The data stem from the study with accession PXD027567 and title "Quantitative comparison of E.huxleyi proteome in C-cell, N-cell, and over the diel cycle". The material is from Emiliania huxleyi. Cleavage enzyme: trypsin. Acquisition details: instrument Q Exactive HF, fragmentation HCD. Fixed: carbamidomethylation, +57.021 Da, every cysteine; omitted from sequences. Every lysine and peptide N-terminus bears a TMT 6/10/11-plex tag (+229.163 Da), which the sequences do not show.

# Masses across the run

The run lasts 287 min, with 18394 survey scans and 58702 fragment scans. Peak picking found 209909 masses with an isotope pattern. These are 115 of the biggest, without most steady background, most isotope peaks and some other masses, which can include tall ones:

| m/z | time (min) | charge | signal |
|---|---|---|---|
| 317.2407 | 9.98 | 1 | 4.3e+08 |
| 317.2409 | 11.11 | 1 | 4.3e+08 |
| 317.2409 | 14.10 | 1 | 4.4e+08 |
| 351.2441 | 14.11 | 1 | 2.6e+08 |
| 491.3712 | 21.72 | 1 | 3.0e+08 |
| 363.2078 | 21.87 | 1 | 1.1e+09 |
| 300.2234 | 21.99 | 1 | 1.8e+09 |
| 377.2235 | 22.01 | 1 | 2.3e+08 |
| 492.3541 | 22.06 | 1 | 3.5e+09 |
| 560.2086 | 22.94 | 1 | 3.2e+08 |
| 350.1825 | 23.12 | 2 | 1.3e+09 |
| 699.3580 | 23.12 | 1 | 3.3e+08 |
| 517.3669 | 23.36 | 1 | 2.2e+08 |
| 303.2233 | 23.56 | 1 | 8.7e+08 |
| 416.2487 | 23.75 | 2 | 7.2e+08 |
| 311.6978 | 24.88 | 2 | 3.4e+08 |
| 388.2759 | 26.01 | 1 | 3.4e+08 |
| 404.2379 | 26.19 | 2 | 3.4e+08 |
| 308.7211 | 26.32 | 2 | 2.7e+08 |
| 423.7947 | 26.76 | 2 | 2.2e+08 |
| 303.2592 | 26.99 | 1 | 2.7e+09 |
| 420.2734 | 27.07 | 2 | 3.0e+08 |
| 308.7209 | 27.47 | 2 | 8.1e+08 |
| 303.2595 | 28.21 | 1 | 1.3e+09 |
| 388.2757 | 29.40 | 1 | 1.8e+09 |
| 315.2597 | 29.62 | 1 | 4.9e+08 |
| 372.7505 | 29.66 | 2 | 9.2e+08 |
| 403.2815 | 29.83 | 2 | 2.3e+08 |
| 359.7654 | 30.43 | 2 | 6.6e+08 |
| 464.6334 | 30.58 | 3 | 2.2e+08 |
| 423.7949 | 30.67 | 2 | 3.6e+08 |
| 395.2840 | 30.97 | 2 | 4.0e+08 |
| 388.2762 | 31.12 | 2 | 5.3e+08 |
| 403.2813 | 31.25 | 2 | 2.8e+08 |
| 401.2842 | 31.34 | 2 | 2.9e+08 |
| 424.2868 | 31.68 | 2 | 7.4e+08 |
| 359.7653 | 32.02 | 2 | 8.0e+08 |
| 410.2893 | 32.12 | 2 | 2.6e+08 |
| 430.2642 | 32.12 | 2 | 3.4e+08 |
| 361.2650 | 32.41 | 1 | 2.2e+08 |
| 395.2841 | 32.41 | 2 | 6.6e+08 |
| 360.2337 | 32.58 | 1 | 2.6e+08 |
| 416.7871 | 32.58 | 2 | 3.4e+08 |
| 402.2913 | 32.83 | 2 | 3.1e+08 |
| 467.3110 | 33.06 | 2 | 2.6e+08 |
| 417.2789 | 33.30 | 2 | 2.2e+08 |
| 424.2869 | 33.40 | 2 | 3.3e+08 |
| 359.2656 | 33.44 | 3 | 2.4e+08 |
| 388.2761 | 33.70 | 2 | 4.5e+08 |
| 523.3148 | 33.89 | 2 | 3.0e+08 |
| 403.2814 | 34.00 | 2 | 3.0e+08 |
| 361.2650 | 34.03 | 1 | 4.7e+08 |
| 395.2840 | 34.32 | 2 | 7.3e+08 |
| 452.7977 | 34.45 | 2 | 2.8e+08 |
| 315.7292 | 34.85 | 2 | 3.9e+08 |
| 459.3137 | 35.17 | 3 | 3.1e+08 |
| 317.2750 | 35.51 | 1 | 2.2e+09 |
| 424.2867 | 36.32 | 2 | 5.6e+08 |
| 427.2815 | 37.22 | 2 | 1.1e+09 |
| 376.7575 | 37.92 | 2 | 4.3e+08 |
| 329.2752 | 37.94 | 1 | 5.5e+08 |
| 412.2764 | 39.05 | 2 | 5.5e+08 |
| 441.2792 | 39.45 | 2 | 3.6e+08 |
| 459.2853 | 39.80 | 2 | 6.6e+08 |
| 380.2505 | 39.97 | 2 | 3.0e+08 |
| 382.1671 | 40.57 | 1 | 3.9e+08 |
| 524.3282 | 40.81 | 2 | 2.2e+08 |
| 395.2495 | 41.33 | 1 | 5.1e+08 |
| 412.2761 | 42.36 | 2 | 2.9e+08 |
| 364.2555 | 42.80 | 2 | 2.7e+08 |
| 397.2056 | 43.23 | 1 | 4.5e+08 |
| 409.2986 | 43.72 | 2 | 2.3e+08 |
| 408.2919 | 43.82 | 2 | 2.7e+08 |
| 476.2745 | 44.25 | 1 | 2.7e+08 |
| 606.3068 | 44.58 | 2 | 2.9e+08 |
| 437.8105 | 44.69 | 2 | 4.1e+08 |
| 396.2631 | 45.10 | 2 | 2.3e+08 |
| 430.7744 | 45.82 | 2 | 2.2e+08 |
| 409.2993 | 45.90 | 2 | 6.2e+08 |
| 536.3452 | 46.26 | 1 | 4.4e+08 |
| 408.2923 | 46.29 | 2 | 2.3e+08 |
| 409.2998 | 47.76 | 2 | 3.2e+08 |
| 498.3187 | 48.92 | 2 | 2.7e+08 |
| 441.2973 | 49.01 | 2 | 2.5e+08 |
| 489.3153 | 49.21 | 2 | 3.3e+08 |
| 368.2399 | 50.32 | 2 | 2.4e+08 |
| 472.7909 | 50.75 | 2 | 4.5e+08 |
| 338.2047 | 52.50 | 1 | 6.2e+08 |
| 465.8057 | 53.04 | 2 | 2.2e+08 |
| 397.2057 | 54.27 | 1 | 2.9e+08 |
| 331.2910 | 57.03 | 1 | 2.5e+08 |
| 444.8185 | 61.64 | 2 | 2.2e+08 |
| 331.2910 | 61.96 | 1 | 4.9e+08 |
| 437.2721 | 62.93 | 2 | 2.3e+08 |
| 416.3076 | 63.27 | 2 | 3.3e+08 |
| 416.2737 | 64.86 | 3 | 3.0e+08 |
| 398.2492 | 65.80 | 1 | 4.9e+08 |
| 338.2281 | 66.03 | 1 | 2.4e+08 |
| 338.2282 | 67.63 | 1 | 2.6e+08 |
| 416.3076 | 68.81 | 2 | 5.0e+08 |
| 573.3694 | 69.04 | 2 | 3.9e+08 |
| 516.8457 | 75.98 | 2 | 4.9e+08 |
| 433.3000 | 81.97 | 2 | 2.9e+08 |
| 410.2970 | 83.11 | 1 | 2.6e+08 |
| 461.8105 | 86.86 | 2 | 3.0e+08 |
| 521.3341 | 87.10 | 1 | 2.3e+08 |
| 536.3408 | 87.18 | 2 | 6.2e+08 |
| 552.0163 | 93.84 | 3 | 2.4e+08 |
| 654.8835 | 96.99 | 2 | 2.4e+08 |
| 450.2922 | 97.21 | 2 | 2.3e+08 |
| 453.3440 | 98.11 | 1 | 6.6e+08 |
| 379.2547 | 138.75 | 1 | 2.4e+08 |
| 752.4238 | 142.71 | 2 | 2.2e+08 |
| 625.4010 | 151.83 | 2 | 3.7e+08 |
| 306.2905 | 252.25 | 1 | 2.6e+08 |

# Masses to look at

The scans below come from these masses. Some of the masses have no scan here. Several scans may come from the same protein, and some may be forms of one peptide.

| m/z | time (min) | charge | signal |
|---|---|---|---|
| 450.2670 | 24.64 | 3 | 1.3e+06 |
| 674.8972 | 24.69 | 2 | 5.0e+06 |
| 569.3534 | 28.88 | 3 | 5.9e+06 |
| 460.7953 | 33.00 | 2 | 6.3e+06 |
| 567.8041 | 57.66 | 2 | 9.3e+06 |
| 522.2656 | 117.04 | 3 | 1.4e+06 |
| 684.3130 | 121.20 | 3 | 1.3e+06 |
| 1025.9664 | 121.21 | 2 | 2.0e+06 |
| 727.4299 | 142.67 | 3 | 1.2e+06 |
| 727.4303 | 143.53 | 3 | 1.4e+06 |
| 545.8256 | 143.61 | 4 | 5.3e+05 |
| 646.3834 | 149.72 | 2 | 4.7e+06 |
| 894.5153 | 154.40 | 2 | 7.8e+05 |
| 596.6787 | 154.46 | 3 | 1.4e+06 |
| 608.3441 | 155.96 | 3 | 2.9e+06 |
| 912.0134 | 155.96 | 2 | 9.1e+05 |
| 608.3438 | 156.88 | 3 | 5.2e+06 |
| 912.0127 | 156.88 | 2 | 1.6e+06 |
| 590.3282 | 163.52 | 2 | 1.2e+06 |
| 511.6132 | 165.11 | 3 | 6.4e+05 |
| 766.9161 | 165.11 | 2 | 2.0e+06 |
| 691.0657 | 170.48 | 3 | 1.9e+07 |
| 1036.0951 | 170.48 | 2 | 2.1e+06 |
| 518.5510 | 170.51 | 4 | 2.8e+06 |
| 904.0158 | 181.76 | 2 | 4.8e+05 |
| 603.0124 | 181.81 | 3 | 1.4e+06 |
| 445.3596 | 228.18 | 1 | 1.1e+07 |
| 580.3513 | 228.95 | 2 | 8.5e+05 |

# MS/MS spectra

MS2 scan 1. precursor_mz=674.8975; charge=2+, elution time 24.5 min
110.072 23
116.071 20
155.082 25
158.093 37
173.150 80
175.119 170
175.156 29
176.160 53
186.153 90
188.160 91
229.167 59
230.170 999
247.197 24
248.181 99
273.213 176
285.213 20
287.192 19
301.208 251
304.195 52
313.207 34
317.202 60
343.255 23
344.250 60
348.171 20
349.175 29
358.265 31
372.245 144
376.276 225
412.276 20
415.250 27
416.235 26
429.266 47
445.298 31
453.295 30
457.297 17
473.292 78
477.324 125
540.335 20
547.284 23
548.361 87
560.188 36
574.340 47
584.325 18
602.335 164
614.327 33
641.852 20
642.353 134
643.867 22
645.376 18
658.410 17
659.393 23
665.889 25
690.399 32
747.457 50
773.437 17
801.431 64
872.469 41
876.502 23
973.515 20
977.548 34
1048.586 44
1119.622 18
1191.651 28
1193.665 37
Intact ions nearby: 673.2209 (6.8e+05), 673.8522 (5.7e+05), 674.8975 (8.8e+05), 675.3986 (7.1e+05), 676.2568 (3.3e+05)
Suggested sequence: AATEAQATK, probability 99%
Marked peaks: intact tag = 230.170; b1 = 301.208; y1 = 376.276; a1 = 273.213; b4 = 602.335; b2 = 372.245; y2 = 477.324; y3 = 548.361; b3 = 473.292; b6 = 801.431; a2 = 344.250; y5 = 747.457; a4 = 574.340; y8 = 1048.586; b7 = 872.469; y7 = 977.548; a3 = 445.298; y1-18 = 358.265; p-18^2 = 665.889; y6 = 876.502; y4-17 = 659.393; b8 = 973.515; b4-18 = 584.325; a6 = 773.437; y4-18 = 658.410

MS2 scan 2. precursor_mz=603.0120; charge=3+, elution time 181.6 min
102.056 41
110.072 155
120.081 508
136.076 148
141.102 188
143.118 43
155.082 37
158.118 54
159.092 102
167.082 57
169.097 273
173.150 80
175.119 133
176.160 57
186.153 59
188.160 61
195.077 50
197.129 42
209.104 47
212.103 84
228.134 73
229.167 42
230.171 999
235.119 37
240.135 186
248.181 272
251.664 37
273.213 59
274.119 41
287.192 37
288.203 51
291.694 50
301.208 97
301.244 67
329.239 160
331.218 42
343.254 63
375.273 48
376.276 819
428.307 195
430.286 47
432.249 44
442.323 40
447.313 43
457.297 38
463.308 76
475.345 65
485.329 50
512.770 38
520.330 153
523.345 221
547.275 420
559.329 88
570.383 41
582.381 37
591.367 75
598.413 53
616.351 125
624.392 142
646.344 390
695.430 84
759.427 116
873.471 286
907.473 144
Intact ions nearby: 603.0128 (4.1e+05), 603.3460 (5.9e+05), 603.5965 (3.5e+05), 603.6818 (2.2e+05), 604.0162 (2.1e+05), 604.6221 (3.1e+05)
Suggested sequence: AMDVLNPAAATFK, probability 99%
Marked peaks: intact tag = 230.171; y1 = 376.276; immonium F = 120.081; b3 = 547.275; b4 = 646.344; b6 = 873.471; y2 = 523.345; int(PAA) = 240.135; y3 = 624.392; b5 = 759.427; b1 = 301.208; y4 = 695.430; a1 = 273.213; b2 = 432.249

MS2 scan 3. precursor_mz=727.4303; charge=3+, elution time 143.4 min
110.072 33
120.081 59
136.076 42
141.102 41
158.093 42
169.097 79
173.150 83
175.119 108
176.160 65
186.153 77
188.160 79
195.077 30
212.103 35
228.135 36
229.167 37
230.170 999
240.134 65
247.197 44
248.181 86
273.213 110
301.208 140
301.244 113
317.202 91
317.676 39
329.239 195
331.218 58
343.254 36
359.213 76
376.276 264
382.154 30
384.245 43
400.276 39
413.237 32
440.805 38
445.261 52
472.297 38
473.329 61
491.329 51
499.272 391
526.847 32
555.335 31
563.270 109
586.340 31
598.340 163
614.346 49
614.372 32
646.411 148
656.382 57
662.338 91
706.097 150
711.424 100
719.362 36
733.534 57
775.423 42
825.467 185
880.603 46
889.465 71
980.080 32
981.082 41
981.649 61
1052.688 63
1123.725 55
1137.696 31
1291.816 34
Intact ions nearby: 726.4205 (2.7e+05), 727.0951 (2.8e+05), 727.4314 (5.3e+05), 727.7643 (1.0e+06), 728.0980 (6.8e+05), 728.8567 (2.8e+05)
Suggested sequence: AM(+15.99)DVLNPAAATFKK, probability 99%
Marked peaks: intact tag = 230.170; b3-64 = 499.272; y1 = 376.276; b6-64 = 825.467; b4-64 = 598.340; p-64^3 = 706.097; y8^2 = 646.411; b1 = 301.208; a1 = 273.213; b3 = 563.270; b5-64 = 711.424; b4 = 662.338; b6 = 889.465; int(PAA) = 240.134; y5 = 1052.688; y4 = 981.649; immonium F = 120.081; y2 = 733.534; y6 = 1123.725; y4^2 = 491.329; y3 = 880.603; b2-64 = 384.245; b5 = 775.423; y3^2 = 440.805; y8 = 1291.816; y5^2 = 526.847

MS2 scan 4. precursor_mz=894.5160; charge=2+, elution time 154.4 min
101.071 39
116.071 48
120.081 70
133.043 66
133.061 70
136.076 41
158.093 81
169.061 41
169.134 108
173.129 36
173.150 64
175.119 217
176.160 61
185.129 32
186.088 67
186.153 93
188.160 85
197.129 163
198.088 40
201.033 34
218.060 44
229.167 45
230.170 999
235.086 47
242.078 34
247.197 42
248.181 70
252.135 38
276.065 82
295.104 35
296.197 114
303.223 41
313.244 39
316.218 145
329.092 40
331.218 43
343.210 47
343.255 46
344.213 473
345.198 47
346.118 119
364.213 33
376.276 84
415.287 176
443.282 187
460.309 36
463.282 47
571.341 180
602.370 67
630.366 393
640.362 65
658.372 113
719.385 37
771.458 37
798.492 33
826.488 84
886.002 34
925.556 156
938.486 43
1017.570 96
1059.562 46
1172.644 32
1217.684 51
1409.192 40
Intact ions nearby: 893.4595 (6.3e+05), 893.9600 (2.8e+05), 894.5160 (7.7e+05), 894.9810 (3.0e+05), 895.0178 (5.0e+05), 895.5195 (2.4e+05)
Suggested sequence: NVQSIGSSGIIQSLR, probability 99%
Marked peaks: intact tag = 230.170; b1 = 344.213; y1 = 175.119; b2 = 443.282; b3 = 571.341; a2 = 415.287; a1 = 316.218; b4 = 658.372; y10 = 1017.570; y1-17 = 158.093; b4-18 = 640.362; y12 = 1217.684; b9 = 1059.562; immonium Q = 101.071; b5 = 771.458; p-17^2 = 886.002; b10 = 1172.644

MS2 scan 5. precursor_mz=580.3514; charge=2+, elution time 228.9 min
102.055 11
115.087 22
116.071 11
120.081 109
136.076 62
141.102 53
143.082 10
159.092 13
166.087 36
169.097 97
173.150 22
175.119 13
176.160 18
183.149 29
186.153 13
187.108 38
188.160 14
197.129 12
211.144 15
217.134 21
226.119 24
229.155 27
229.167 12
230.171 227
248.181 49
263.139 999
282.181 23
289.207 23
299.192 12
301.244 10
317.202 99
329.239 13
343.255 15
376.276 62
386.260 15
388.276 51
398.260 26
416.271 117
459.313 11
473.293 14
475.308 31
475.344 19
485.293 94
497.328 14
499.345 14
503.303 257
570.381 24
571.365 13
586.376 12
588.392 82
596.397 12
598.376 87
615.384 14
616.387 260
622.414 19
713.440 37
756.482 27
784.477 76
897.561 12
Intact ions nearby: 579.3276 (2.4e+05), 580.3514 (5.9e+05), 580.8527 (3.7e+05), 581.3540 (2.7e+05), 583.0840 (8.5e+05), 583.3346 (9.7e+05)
Suggested sequence: SVSLPALPF, probability 99%
Marked peaks: y2 = 263.139; b4 = 616.387; b3 = 503.303; intact tag = 230.171; b2 = 416.271; immonium F = 120.081; b1 = 317.202; int(PA) = 169.097; b3-18 = 485.293; b4-18 = 598.376; a4 = 588.392; b6 = 784.477; int(PA-28) = 141.102; a2 = 388.276; int(VS) = 187.108; b5 = 713.440; y1 = 166.087; a3 = 475.308; int(LP-28) = 183.149; a6 = 756.482; b2-18 = 398.260; int(LPA) = 282.181; a1 = 289.207; int(LP) = 211.144; b7 = 897.561

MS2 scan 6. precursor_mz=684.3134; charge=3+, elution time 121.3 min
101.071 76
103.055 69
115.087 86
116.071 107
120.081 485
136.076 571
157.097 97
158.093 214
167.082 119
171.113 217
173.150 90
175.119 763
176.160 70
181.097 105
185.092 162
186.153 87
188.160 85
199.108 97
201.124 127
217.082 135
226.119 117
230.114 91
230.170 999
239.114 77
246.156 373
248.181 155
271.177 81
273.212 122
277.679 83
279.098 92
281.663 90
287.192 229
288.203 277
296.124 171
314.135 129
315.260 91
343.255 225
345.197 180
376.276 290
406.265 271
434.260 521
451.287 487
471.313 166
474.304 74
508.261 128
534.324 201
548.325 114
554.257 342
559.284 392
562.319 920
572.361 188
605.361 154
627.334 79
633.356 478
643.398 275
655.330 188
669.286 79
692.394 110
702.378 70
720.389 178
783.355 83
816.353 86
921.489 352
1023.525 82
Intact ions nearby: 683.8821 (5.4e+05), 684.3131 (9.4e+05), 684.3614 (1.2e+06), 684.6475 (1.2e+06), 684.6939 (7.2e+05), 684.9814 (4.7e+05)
Suggested sequence: GFQASPTDSDFDSYER, probability 99%
Marked peaks: intact tag = 230.170; b3 = 562.319; y1 = 175.119; immonium Y = 136.076; b2 = 434.260; immonium F = 120.081; b4 = 633.356; y4 = 554.257; a2 = 406.265; b1 = 287.192; y1-17 = 158.093; a3 = 534.324; b5 = 720.389; int(PTD-18) = 296.124; a4 = 605.361; int(PTD) = 314.135; a5 = 692.394; y6 = 816.353; y5 = 669.286; immonium Q = 101.071; b5-18 = 702.378
Likely co-fragmented peptide: LQTAYDITTQQPSEAR (3+), giving y2 = 246.156; b2 = 471.313; y5 = 559.284; b3 = 572.361; b4 = 643.398; b6 = 921.489

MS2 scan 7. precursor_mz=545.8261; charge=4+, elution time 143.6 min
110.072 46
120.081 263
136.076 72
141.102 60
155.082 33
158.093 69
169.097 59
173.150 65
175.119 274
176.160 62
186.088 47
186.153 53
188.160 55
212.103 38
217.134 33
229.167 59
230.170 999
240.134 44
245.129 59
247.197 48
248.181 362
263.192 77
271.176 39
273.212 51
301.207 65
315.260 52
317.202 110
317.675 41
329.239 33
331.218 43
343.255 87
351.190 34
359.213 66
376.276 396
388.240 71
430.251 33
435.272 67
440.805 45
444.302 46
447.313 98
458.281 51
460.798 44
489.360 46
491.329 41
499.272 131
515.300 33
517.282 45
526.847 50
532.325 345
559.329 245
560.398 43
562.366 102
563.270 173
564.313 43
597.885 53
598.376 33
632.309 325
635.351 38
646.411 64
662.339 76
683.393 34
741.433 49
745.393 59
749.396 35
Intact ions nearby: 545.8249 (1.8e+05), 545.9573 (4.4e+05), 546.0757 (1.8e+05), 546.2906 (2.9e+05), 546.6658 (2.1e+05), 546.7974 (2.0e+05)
Same neutral mass as scan 3, at another charge and at about the same time. Recurring here: that scan's b1, b3, b4, y1, y3^2, y4^2, y5^2 and y8^2.
Suggested sequence: AM(+15.99)DVLNPAAATFKK, probability 99%
Marked peaks: intact tag = 230.170; y1 = 376.276; immonium F = 120.081; b3 = 563.270; b3-64 = 499.272; y6^2 = 562.366; b4 = 662.339; b1 = 301.207; y8^2 = 646.411; y7^2 = 597.885; a1 = 273.212; y5^2 = 526.847; y3^2 = 440.805; int(PAA) = 240.134; y4^2 = 491.329

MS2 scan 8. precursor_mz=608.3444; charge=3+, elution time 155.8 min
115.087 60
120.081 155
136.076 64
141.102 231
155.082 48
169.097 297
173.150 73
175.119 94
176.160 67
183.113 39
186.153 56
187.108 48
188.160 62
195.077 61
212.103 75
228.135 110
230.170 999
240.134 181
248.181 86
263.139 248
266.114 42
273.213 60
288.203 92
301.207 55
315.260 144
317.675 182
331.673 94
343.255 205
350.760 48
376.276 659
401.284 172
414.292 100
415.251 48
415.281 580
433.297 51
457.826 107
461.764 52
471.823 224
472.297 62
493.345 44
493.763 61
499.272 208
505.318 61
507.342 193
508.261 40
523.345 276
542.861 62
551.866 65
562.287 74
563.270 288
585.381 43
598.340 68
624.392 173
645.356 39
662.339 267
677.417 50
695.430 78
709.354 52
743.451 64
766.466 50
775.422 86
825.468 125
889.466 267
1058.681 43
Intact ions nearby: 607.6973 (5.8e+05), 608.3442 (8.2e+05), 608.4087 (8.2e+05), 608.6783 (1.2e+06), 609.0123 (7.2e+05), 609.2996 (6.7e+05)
Relative to scan 2, this peptide measures about 16.00 Da heavier. The peaks in common include that scan's b1, y1, y2, y3 and y4. Shifted by that mass: scan 2's b3 to 563.270, b4 to 662.339, b5 to 775.422, b6 to 889.466.
Suggested sequence: AM(+15.99)DVLNPAAATFK, probability 99%
Marked peaks: intact tag = 230.170; y1 = 376.276; b3 = 563.270; y2 = 523.345; b6 = 889.466; b4 = 662.339; b3-64 = 499.272; int(PAA) = 240.134; y3 = 624.392; immonium F = 120.081; b6-64 = 825.468; b5 = 775.422; y4 = 695.430; b4-64 = 598.340; a1 = 273.213; b1 = 301.207; y4-18 = 677.417; y5 = 766.466

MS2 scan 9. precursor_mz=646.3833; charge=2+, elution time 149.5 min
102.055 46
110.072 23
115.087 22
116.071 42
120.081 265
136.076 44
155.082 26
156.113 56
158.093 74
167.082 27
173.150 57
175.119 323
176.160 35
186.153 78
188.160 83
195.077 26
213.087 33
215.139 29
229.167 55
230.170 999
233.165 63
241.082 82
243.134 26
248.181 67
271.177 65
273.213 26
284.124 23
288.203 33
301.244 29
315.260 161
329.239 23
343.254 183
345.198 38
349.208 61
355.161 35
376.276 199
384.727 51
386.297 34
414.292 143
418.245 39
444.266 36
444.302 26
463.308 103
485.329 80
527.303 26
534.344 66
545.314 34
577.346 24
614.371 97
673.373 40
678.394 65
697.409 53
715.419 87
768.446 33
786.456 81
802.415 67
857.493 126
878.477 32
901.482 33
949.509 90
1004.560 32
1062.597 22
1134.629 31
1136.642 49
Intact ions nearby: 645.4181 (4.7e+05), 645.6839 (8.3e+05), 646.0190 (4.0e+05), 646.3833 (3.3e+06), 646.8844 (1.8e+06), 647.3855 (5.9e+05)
Suggested sequence: LAAETAAFIR, probability 99%
Marked peaks: intact tag = 230.170; y1 = 175.119; immonium F = 120.081; b1 = 343.254; a1 = 315.260; b2 = 414.292; b7 = 857.493; b4 = 614.371; y9 = 949.509; b5 = 715.419; b6 = 786.456; b3 = 485.329; y1-17 = 158.093; y2-17 = 271.177; y6 = 678.394; b5-18 = 697.409; immonium E = 102.055; y3-17 = 418.245; a2 = 386.297; y2 = 288.203; b6-18 = 768.446; b8 = 1004.560; y8 = 878.477; y5 = 577.346

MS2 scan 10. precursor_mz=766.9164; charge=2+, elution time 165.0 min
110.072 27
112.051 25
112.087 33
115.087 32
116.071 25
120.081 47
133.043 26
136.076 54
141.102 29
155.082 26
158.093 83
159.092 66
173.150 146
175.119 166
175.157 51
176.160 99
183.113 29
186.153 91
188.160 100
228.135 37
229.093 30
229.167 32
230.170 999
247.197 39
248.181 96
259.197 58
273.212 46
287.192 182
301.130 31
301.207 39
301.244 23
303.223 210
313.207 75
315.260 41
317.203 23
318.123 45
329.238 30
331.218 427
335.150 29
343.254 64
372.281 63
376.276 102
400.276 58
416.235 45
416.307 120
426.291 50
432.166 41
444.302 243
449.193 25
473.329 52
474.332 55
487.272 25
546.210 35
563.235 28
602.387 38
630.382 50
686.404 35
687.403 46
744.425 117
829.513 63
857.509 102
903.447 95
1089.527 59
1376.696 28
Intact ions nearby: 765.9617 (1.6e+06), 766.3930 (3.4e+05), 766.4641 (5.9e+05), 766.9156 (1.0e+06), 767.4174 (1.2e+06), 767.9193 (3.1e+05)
Suggested sequence: TLWGGLINNCR, probability 99%
Marked peaks: intact tag = 230.170; b1 = 331.218; b2 = 444.302; a1 = 303.223; y1 = 175.119; a2 = 416.307; b5 = 744.425; b6 = 857.509; y8 = 903.447; y1-17 = 158.093; immonium W = 159.092; a6 = 829.513; y9 = 1089.527; b3 = 630.382; b2-18 = 426.291; b4 = 687.403; y2-17 = 318.123; y3-17 = 432.166; a3 = 602.387; int(GGL) = 228.135; y4-17 = 546.210; immonium R-17 = 112.087; int(WGG) = 301.130; y2 = 335.150; y4 = 563.235; immonium C(cam) = 133.043; y3 = 449.193

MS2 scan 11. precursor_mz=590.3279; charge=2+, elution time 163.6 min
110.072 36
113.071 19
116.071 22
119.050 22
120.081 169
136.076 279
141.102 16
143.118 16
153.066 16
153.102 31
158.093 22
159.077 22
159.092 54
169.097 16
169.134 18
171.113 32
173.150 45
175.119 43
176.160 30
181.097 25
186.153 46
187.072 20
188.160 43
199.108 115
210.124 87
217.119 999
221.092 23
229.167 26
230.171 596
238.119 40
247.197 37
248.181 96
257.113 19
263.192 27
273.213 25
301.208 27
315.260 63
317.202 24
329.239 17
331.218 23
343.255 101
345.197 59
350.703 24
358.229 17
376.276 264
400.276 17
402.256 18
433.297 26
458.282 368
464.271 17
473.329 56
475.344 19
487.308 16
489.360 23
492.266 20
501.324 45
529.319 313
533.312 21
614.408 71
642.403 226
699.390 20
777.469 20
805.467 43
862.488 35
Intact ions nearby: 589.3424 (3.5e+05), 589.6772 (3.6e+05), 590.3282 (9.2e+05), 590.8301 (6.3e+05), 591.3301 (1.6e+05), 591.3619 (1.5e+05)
Suggested sequence: LDALYGTPT, probability 99%
Marked peaks: y2 = 217.119; intact tag = 230.171; b2 = 458.282; b3 = 529.319; immonium Y = 136.076; b4 = 642.403; y2-18 = 199.108; b1 = 343.255; a4 = 614.408; a1 = 315.260; a3 = 501.324; b5 = 805.467; b6 = 862.488; int(YG) = 221.092; int(GT) = 159.077; int(DA) = 187.072; a5 = 777.469

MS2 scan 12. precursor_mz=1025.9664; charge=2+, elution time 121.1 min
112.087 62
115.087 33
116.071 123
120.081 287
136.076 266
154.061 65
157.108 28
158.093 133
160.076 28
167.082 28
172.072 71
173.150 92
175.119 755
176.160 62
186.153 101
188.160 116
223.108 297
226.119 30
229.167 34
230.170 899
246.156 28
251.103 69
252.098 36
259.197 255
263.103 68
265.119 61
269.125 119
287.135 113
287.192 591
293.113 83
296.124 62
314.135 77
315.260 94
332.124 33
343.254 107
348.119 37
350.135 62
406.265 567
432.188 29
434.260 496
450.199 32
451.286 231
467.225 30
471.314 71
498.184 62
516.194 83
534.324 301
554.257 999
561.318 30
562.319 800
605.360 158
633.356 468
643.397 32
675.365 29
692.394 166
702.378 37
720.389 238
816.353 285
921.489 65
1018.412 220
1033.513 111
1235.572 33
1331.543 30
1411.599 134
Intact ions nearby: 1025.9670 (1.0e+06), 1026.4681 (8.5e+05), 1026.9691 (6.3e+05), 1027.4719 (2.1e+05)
Same neutral mass as scan 6, in a different charge state and at about the same time. The peaks in common include scan 6's b1, b2, b3, b4, b5, y1, y4 and y6.
Suggested sequence: GFQASPTDSDFDSYER, probability 99%
Marked peaks: y4 = 554.257; intact tag = 230.170; b3 = 562.319; y1 = 175.119; b1 = 287.192; a2 = 406.265; b2 = 434.260; b4 = 633.356; a3 = 534.324; int(SY-28) = 223.108; immonium F = 120.081; y6 = 816.353; immonium Y = 136.076; a1 = 259.197; b5 = 720.389; y8 = 1018.412; a5 = 692.394; a4 = 605.360; y1-17 = 158.093; y2-17 = 287.135; b8 = 1033.513; int(PTDSD) = 516.194; int(YE) = 293.113; int(PTD) = 314.135; int(SY) = 251.103; int(DF) = 263.103; immonium R-17 = 112.087; int(PTD-18) = 296.124; int(SDF) = 350.135; int(YE-28) = 265.119; b5-18 = 702.378; b10 = 1235.572; int(SDF-18) = 332.124; y3-17 = 450.199; y11 = 1331.543; y3 = 467.225; y1-18 = 157.108

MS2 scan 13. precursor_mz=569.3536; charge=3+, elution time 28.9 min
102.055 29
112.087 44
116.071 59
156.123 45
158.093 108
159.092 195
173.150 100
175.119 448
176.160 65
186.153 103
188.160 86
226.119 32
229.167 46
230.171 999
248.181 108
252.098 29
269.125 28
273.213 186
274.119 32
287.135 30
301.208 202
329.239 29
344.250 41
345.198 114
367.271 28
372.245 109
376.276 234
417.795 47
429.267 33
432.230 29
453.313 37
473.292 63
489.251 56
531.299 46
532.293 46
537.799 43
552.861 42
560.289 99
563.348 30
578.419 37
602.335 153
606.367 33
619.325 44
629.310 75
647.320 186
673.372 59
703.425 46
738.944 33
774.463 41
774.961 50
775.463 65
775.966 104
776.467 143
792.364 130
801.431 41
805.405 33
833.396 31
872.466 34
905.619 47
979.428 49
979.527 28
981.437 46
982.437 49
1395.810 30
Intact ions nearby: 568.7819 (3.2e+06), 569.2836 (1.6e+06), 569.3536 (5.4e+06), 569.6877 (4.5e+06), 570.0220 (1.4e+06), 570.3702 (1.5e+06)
Compared with scan 1, this peptide measures about 357.26 Da heavier. Recurring here: scan 1's b1, b2, b3, b4, b6, b7 and y1. Moved by the same mass: scan 1's y3 to 905.619 (y4 here).
Suggested sequence: AATEAQATKK, probability 99%
Marked peaks: intact tag = 230.171; y1 = 376.276; b1 = 301.208; a1 = 273.213; b4 = 602.335; b2 = 372.245; b3 = 473.292; b5 = 673.372; y3^2 = 417.795; y4 = 905.619; y9^2 = 703.425; y6^2 = 552.861; a2 = 344.250; b6 = 801.431; y4^2 = 453.313; b7 = 872.466; p-18^3 = 563.348; immonium E = 102.055; y2^2 = 367.271

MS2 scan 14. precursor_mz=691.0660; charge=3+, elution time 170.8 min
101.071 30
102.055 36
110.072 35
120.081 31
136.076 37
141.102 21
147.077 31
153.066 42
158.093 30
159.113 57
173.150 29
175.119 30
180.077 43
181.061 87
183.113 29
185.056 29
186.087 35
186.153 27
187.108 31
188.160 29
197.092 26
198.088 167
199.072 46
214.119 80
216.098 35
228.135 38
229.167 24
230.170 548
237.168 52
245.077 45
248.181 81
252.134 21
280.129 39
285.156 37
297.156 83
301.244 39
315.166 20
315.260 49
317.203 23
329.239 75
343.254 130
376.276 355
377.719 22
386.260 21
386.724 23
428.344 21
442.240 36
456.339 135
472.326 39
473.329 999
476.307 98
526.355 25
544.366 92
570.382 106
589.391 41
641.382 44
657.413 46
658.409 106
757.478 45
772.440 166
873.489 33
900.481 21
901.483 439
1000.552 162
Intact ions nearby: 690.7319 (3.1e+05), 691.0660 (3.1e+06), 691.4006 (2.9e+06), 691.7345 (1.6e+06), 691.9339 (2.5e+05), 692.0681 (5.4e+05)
Suggested sequence: LINSDEVQSVVNAPK, probability 99%
Marked peaks: y2 = 473.329; intact tag = 230.170; b6 = 901.483; y1 = 376.276; int(QS-18) = 198.088; b5 = 772.440; b7 = 1000.552; b2 = 456.339; b1 = 343.254; y4 = 658.409; b3 = 570.382; y3 = 544.366; int(INS-18) = 297.156; int(VN) = 214.119; int(SV-28) = 159.113; y2^2 = 237.168; a1 = 315.260; b4 = 657.413; y5 = 757.478; int(DE) = 245.077; y4-17 = 641.382; int(IN) = 228.135; int(VNA) = 285.156; immonium E = 102.055; int(QS) = 216.098; int(NA) = 186.087; a6 = 873.489; int(SV) = 187.108; immonium Q = 101.071; int(NA-28) = 158.093; y3-18 = 526.355; a2 = 428.344; int(INS) = 315.166

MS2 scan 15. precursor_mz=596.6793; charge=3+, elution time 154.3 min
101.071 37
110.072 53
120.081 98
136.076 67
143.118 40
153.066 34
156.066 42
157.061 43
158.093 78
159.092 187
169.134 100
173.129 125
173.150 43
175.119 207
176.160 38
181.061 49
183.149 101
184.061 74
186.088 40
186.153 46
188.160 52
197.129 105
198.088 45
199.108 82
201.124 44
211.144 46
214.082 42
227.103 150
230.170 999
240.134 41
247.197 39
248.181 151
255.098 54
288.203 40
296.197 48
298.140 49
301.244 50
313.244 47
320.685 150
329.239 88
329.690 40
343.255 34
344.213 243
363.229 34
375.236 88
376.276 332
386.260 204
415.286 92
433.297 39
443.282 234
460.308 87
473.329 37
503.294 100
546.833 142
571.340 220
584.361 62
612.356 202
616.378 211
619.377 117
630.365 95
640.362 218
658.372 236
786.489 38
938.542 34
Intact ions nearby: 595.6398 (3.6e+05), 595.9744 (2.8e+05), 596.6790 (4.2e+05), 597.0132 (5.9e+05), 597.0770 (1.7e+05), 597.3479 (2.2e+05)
Same neutral mass as scan 4, in a different charge state and at about the same time. Shared peaks include that scan's b1, b2, b3, b4 and y1.
Suggested sequence: NVQSIGSSGIIQSLR, probability 99%
Marked peaks: intact tag = 230.170; b1 = 344.213; b4 = 658.372; b2 = 443.282; b3 = 571.340; b4-18 = 640.362; y5 = 616.378; y1 = 175.119; y4 = 503.294; a2 = 415.286; y3 = 375.236; y1-17 = 158.093; y2 = 288.203; y7 = 786.489; immonium Q = 101.071

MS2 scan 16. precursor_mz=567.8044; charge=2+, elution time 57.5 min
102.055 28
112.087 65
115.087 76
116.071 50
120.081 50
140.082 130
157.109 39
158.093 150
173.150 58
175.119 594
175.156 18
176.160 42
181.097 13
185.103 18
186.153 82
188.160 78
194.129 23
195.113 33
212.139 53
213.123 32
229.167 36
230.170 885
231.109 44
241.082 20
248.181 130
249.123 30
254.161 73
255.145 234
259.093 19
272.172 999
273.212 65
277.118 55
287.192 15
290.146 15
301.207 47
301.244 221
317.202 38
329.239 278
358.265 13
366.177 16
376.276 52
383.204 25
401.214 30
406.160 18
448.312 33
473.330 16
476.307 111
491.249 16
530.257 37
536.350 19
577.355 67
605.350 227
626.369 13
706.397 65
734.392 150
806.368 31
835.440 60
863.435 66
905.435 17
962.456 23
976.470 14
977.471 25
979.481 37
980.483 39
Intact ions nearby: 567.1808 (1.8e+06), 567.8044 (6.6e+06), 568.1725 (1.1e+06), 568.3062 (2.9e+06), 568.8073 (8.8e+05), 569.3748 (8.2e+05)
Suggested sequence: VFEEEPR, probability 99%
Marked peaks: y2 = 272.172; intact tag = 230.170; y1 = 175.119; b1 = 329.239; y2-17 = 255.145; b3 = 605.350; a1 = 301.244; y1-17 = 158.093; b4 = 734.392; b2 = 476.307; y2-18 = 254.161; a3 = 577.355; b5 = 863.435; immonium R-17 = 112.087; a4 = 706.397; a5 = 835.440; int(FE) = 277.118; immonium F = 120.081; y1-18 = 157.109; y4 = 530.257; a2 = 448.312; y6 = 806.368; y3 = 401.214; int(FE-28) = 249.123; immonium E = 102.055; y3-18 = 383.204; int(EE-18) = 241.082; int(EE) = 259.093; int(FEE) = 406.160

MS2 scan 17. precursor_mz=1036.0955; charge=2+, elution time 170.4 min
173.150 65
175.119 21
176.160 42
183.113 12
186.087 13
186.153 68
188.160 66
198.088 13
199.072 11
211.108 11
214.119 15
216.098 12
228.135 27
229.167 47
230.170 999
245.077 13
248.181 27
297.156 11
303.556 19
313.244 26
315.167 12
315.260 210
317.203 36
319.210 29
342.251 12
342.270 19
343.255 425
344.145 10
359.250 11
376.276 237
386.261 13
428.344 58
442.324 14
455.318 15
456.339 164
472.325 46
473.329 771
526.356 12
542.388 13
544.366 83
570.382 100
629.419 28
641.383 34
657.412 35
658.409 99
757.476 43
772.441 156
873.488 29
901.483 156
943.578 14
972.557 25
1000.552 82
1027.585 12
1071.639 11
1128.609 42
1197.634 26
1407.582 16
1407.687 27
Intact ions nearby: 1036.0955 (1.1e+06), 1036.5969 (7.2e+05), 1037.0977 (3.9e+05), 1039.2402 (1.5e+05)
Same neutral mass as scan 14, at another charge and at about the same time. The peaks in common include scan 14's b5, b6, b7, y1, y2, y3, y4 and y5.
Suggested sequence: LINSDEVQSVVNAPK, probability 99%
Marked peaks: intact tag = 230.170; y2 = 473.329; b1 = 343.255; y1 = 376.276; a1 = 315.260; b2 = 456.339; b5 = 772.441; b6 = 901.483; b3 = 570.382; y4 = 658.409; y3 = 544.366; b7 = 1000.552; a2 = 428.344; y5 = 757.476; b8 = 1128.609; b4 = 657.412; y4-17 = 641.383; a6 = 873.488; a4 = 629.419; int(IN) = 228.135; b9-18 = 1197.634; a7 = 972.557; int(VN) = 214.119; y2-18 = 455.318; y7 = 943.578; int(QS-18) = 198.088; int(DE) = 245.077; a3 = 542.388; int(NA) = 186.087; int(INS) = 315.167; y3-18 = 526.356; int(QS) = 216.098; p-17^2 = 1027.585; int(INS-18) = 297.156; y1-17 = 359.250; y8 = 1071.639; int(DEV) = 344.145

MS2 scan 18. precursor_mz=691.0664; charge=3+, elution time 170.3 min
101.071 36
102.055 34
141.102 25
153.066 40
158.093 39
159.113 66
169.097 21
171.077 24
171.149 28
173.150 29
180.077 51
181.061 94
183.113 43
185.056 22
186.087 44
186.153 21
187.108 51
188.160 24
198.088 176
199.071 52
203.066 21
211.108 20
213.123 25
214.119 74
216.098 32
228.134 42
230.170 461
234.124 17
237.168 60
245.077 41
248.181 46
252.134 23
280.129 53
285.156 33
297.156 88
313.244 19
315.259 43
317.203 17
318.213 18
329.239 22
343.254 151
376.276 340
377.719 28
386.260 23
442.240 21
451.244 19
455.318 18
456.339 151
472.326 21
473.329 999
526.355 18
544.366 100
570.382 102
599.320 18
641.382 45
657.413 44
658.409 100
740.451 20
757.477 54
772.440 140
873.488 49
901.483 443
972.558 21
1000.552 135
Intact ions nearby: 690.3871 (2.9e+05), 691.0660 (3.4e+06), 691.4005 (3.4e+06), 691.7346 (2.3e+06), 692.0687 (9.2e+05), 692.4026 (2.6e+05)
The same neutral mass as scan 17, at another charge and at about the same time. The peaks in common include that scan's b5, b6, b7, y1, y2, y3, y4 and y5.
Suggested sequence: LINSDEVQSVVNAPK, probability 99%
Marked peaks: y2 = 473.329; intact tag = 230.170; b6 = 901.483; y1 = 376.276; int(QS-18) = 198.088; b1 = 343.254; b2 = 456.339; b5 = 772.440; b7 = 1000.552; b3 = 570.382; y3 = 544.366; y4 = 658.409; int(VN) = 214.119; int(SV-28) = 159.113; y2^2 = 237.168; y5 = 757.477; int(SV) = 187.108; a6 = 873.488; y4-17 = 641.382; int(NA) = 186.087; b4 = 657.413; a1 = 315.259; int(IN) = 228.134; int(DE) = 245.077; int(NA-28) = 158.093; immonium Q = 101.071; immonium E = 102.055; int(VNA) = 285.156; int(QS) = 216.098; int(AP-28) = 141.102; int(SD-18) = 185.056; int(AP) = 169.097; a7 = 972.558; int(SD) = 203.066; y5-17 = 740.451; y3-18 = 526.355; y2-18 = 455.318

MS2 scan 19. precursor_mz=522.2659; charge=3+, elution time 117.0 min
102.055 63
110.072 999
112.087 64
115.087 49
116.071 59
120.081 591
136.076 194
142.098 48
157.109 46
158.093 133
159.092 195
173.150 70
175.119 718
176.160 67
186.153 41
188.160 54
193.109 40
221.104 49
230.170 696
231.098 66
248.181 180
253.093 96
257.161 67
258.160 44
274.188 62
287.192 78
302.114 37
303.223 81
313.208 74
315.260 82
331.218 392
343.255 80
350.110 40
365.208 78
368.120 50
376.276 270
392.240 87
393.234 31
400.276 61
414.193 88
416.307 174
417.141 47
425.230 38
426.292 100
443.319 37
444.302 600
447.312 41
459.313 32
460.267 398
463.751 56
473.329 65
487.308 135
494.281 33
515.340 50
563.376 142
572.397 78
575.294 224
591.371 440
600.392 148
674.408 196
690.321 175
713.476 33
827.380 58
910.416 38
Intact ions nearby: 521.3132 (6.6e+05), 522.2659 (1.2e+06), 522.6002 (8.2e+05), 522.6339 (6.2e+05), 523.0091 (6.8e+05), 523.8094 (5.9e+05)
Suggested sequence: TIFM(+15.99)HDDWVR, probability 99%
Marked peaks: immonium H = 110.072; y1 = 175.119; intact tag = 230.170; b2 = 444.302; immonium F = 120.081; b3 = 591.371; y3 = 460.267; b1 = 331.218; y4 = 575.294; b4-64 = 674.408; immonium W = 159.092; y5 = 690.321; a2 = 416.307; a3 = 563.376; y1-17 = 158.093; b2-18 = 426.292; int(HD) = 253.093; y6^2 = 414.193; a1 = 303.223; y2-17 = 257.161; immonium R-17 = 112.087; y2 = 274.188; y6 = 827.380; int(HDD) = 368.120; int(DDW) = 417.141; y1-18 = 157.109; y7-64 = 910.416; int(DW) = 302.114

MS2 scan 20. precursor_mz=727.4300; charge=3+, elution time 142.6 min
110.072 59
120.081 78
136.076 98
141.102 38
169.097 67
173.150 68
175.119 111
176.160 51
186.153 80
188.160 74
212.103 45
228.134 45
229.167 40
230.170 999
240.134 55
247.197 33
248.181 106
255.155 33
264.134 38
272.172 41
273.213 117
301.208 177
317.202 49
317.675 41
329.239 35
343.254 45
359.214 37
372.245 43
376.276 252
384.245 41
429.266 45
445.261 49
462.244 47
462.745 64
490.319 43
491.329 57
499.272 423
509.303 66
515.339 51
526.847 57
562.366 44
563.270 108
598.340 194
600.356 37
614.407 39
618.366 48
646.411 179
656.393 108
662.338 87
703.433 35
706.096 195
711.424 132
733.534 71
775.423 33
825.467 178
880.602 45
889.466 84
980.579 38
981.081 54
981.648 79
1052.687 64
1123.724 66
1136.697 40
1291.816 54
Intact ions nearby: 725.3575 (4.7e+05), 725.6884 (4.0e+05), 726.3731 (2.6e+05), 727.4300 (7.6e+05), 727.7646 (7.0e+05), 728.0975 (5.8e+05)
Same precursor as scan 3. The peaks in common include scan 3's y3, y4, y4^2, y5, y5^2, y6, y8 and y8^2.
Suggested sequence: AM(+15.99)DVLNPAAATFKK, probability 99%
Marked peaks: intact tag = 230.170; b3-64 = 499.272; y1 = 376.276; p-64^3 = 706.096; b4-64 = 598.340; y8^2 = 646.411; b6-64 = 825.467; b1 = 301.208; b5-64 = 711.424; a1 = 273.213; b3 = 563.270; b4 = 662.338; b6 = 889.466; y4 = 981.648; immonium F = 120.081; y2 = 733.534; y6 = 1123.724; y5 = 1052.687; y4^2 = 491.329; y5^2 = 526.847; int(PAA) = 240.134; y8 = 1291.816; y3 = 880.602; y6^2 = 562.366; b2-64 = 384.245; y9^2 = 703.433; b5 = 775.423

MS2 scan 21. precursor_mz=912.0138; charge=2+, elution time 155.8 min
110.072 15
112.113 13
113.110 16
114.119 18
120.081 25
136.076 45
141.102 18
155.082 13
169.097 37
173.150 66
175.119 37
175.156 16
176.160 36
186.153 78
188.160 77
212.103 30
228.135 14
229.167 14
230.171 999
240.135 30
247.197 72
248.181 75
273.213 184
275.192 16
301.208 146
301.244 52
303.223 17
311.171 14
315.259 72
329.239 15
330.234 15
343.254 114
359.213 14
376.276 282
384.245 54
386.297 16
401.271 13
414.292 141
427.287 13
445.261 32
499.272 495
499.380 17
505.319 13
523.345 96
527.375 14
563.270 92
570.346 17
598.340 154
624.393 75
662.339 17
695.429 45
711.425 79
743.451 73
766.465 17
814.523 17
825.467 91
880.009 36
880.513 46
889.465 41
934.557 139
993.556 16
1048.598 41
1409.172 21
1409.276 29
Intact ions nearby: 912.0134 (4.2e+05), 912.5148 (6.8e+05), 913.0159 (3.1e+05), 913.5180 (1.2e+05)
The same neutral mass as scan 8, at another charge and at about the same time. The peaks in common include that scan's b3, b4, b6, y1, y2, y3, y4 and y5.
Suggested sequence: AM(+15.99)DVLNPAAATFK, probability 99%
Marked peaks: intact tag = 230.171; b3-64 = 499.272; y1 = 376.276; a1 = 273.213; b4-64 = 598.340; b1 = 301.208; y7 = 934.557; y2 = 523.345; b3 = 563.270; b6-64 = 825.467; b5-64 = 711.425; y3 = 624.393; b2-64 = 384.245; p-64^2 M+1 = 880.513; y4 = 695.429; b6 = 889.465; y8 = 1048.598; p-64^2 = 880.009; int(PAA) = 240.135; immonium F = 120.081; b4 = 662.339; y5 = 766.465; b8-64 = 993.556; int(PAAA) = 311.171

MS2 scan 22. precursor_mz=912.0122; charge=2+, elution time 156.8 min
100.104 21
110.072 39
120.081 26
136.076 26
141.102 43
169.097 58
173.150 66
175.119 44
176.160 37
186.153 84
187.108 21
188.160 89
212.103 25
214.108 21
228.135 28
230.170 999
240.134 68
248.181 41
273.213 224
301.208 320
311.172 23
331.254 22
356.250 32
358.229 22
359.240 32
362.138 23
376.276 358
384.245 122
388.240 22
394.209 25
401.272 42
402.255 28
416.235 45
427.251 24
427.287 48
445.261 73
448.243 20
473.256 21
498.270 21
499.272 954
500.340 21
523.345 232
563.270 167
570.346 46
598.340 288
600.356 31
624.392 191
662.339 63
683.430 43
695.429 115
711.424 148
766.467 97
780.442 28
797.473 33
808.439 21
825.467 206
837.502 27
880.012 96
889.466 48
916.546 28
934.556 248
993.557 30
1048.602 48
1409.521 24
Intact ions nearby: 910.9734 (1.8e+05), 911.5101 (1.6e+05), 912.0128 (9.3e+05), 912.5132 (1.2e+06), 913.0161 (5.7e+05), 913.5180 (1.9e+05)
The same neutral mass as scan 8, in a different charge state. The peaks in common include that scan's b3, b4, b6, y1, y2, y3, y4 and y5.
Suggested sequence: AM(+15.99)DVLNPAAATFK, probability 99%
Marked peaks: intact tag = 230.170; b3-64 = 499.272; y1 = 376.276; b1 = 301.208; b4-64 = 598.340; y7 = 934.556; y2 = 523.345; a1 = 273.213; b6-64 = 825.467; y3 = 624.392; b3 = 563.270; b5-64 = 711.424; b2-64 = 384.245; y4 = 695.429; y5 = 766.467; p-64^2 = 880.012; int(PAA) = 240.134; b4 = 662.339; y8 = 1048.602; b6 = 889.466; b8-64 = 993.557; y7-18 = 916.546; y6 = 837.502; immonium F = 120.081; int(PAAA) = 311.172; int(M(+15.99)DV) = 362.138; b2 = 448.243

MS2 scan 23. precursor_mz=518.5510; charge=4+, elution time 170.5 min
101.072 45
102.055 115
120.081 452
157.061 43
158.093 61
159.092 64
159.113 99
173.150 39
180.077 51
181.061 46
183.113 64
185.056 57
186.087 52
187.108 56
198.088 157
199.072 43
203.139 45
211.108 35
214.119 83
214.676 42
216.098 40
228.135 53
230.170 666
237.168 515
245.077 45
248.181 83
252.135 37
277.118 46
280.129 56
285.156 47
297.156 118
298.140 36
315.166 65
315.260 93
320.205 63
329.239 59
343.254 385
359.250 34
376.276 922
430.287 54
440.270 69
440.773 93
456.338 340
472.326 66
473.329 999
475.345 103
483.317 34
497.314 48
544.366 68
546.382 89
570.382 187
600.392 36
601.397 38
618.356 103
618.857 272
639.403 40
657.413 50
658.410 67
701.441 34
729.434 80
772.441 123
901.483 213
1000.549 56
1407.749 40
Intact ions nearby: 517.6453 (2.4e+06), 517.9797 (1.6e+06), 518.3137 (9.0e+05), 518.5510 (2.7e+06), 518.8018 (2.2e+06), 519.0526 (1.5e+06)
The same neutral mass as scan 14, at another charge and at about the same time. Recurring here: scan 14's b5, b6, b7, y1, y2, y2^2, y3 and y4.
Suggested sequence: LINSDEVQSVVNAPK, probability 99%
Marked peaks: y2 = 473.329; y1 = 376.276; intact tag = 230.170; y2^2 = 237.168; b1 = 343.254; b2 = 456.338; b6 = 901.483; b3 = 570.382; int(QS-18) = 198.088; b5 = 772.441; int(INS-18) = 297.156; immonium E = 102.055; int(SV-28) = 159.113; a1 = 315.260; int(VN) = 214.119; y3 = 544.366; y4 = 658.410; int(INS) = 315.166; int(NA-28) = 158.093; b7 = 1000.549; int(SV) = 187.108; int(IN) = 228.135; int(NA) = 186.087; b4 = 657.413; int(VNA) = 285.156; int(DE) = 245.077; immonium Q = 101.072; int(QS) = 216.098; b4-18 = 639.403; y1-17 = 359.250

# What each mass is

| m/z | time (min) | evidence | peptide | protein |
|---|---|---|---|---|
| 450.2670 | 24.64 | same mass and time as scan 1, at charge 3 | AATEAQATK | Large ribosomal subunit protein uL4 C-terminal domain-containing protein (A0A7S3TA72) |
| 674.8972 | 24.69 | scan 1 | AATEAQATK | Large ribosomal subunit protein uL4 C-terminal domain-containing protein (A0A7S3TA72) |
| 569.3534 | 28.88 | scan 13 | AATEAQATKK | Large ribosomal subunit protein uL4 C-terminal domain-containing protein (A0A7S3TA72) |
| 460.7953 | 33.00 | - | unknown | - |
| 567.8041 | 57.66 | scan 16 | VFEEEPR | Uncharacterized protein (A0A7S3RUL3) |
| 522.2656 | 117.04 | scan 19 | TIFM(+15.99)HDDWVR | Uncharacterized protein (A0A7S3RUL3) |
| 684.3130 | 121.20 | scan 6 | GFQASPTDSDFDSYER | Uncharacterized protein (A0A7S3RUL3) |
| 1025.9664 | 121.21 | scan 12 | GFQASPTDSDFDSYER | Uncharacterized protein (A0A7S3RUL3) |
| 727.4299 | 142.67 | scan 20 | AM(+15.99)DVLNPAAATFKK | Large ribosomal subunit protein uL4 C-terminal domain-containing protein (A0A7S3TA72) |
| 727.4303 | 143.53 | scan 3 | AM(+15.99)DVLNPAAATFKK | Large ribosomal subunit protein uL4 C-terminal domain-containing protein (A0A7S3TA72) |
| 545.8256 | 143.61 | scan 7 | AM(+15.99)DVLNPAAATFKK | Large ribosomal subunit protein uL4 C-terminal domain-containing protein (A0A7S3TA72) |
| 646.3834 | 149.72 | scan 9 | LAAETAAFIR | Uncharacterized protein (A0A7S3RUL3) |
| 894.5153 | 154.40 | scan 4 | NVQSIGSSGIIQSLR | Uncharacterized protein (A0A7S3RUL3) |
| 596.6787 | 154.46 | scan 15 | NVQSIGSSGIIQSLR | Uncharacterized protein (A0A7S3RUL3) |
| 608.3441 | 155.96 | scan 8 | AM(+15.99)DVLNPAAATFK | Large ribosomal subunit protein uL4 C-terminal domain-containing protein (A0A7S3TA72) |
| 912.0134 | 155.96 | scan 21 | AM(+15.99)DVLNPAAATFK | Large ribosomal subunit protein uL4 C-terminal domain-containing protein (A0A7S3TA72) |
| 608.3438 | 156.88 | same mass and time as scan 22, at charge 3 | AM(+15.99)DVLNPAAATFK | Large ribosomal subunit protein uL4 C-terminal domain-containing protein (A0A7S3TA72) |
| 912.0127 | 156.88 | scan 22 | AM(+15.99)DVLNPAAATFK | Large ribosomal subunit protein uL4 C-terminal domain-containing protein (A0A7S3TA72) |
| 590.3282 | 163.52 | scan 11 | LDALYGTPT | Large ribosomal subunit protein uL4 C-terminal domain-containing protein (A0A7S3TA72) |
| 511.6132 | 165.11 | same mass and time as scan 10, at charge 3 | TLWGGLINNCR | Uncharacterized protein (A0A7S3RUL3) |
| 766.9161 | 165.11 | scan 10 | TLWGGLINNCR | Uncharacterized protein (A0A7S3RUL3) |
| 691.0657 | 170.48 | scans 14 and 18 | LINSDEVQSVVNAPK | Large ribosomal subunit protein uL4 C-terminal domain-containing protein (A0A7S3TA72) |
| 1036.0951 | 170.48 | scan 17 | LINSDEVQSVVNAPK | Large ribosomal subunit protein uL4 C-terminal domain-containing protein (A0A7S3TA72) |
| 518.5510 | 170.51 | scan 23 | LINSDEVQSVVNAPK | Large ribosomal subunit protein uL4 C-terminal domain-containing protein (A0A7S3TA72) |
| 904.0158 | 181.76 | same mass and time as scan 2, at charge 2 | AMDVLNPAAATFK | Large ribosomal subunit protein uL4 C-terminal domain-containing protein (A0A7S3TA72) |
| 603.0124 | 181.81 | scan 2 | AMDVLNPAAATFK | Large ribosomal subunit protein uL4 C-terminal domain-containing protein (A0A7S3TA72) |
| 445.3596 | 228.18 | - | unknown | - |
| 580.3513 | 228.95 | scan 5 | SVSLPALPF | Uncharacterized protein (A0A7S3RUL3) |

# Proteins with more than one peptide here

- Scans 1, 2, 3, 7, 8, 11, 13, 14, 17, 18, 20, 21, 22 and 23: 6 peptides of Large ribosomal subunit protein uL4 C-terminal domain-containing protein (EHUX00137_LOCUS35059, A0A7S3TA72). These scans cover residues 265-273, 301-315 and 333-356 of its 378 residues.
- Scans 4, 5, 6, 9, 10, 12, 15, 16 and 19: 7 peptides of Uncharacterized protein (EHUX00137_LOCUS8360, A0A7S3RUL3). These scans cover residues 132-147, 167-176, 186-200, 242-250, 277-287, 310-319 and 497-503 of its 503 residues.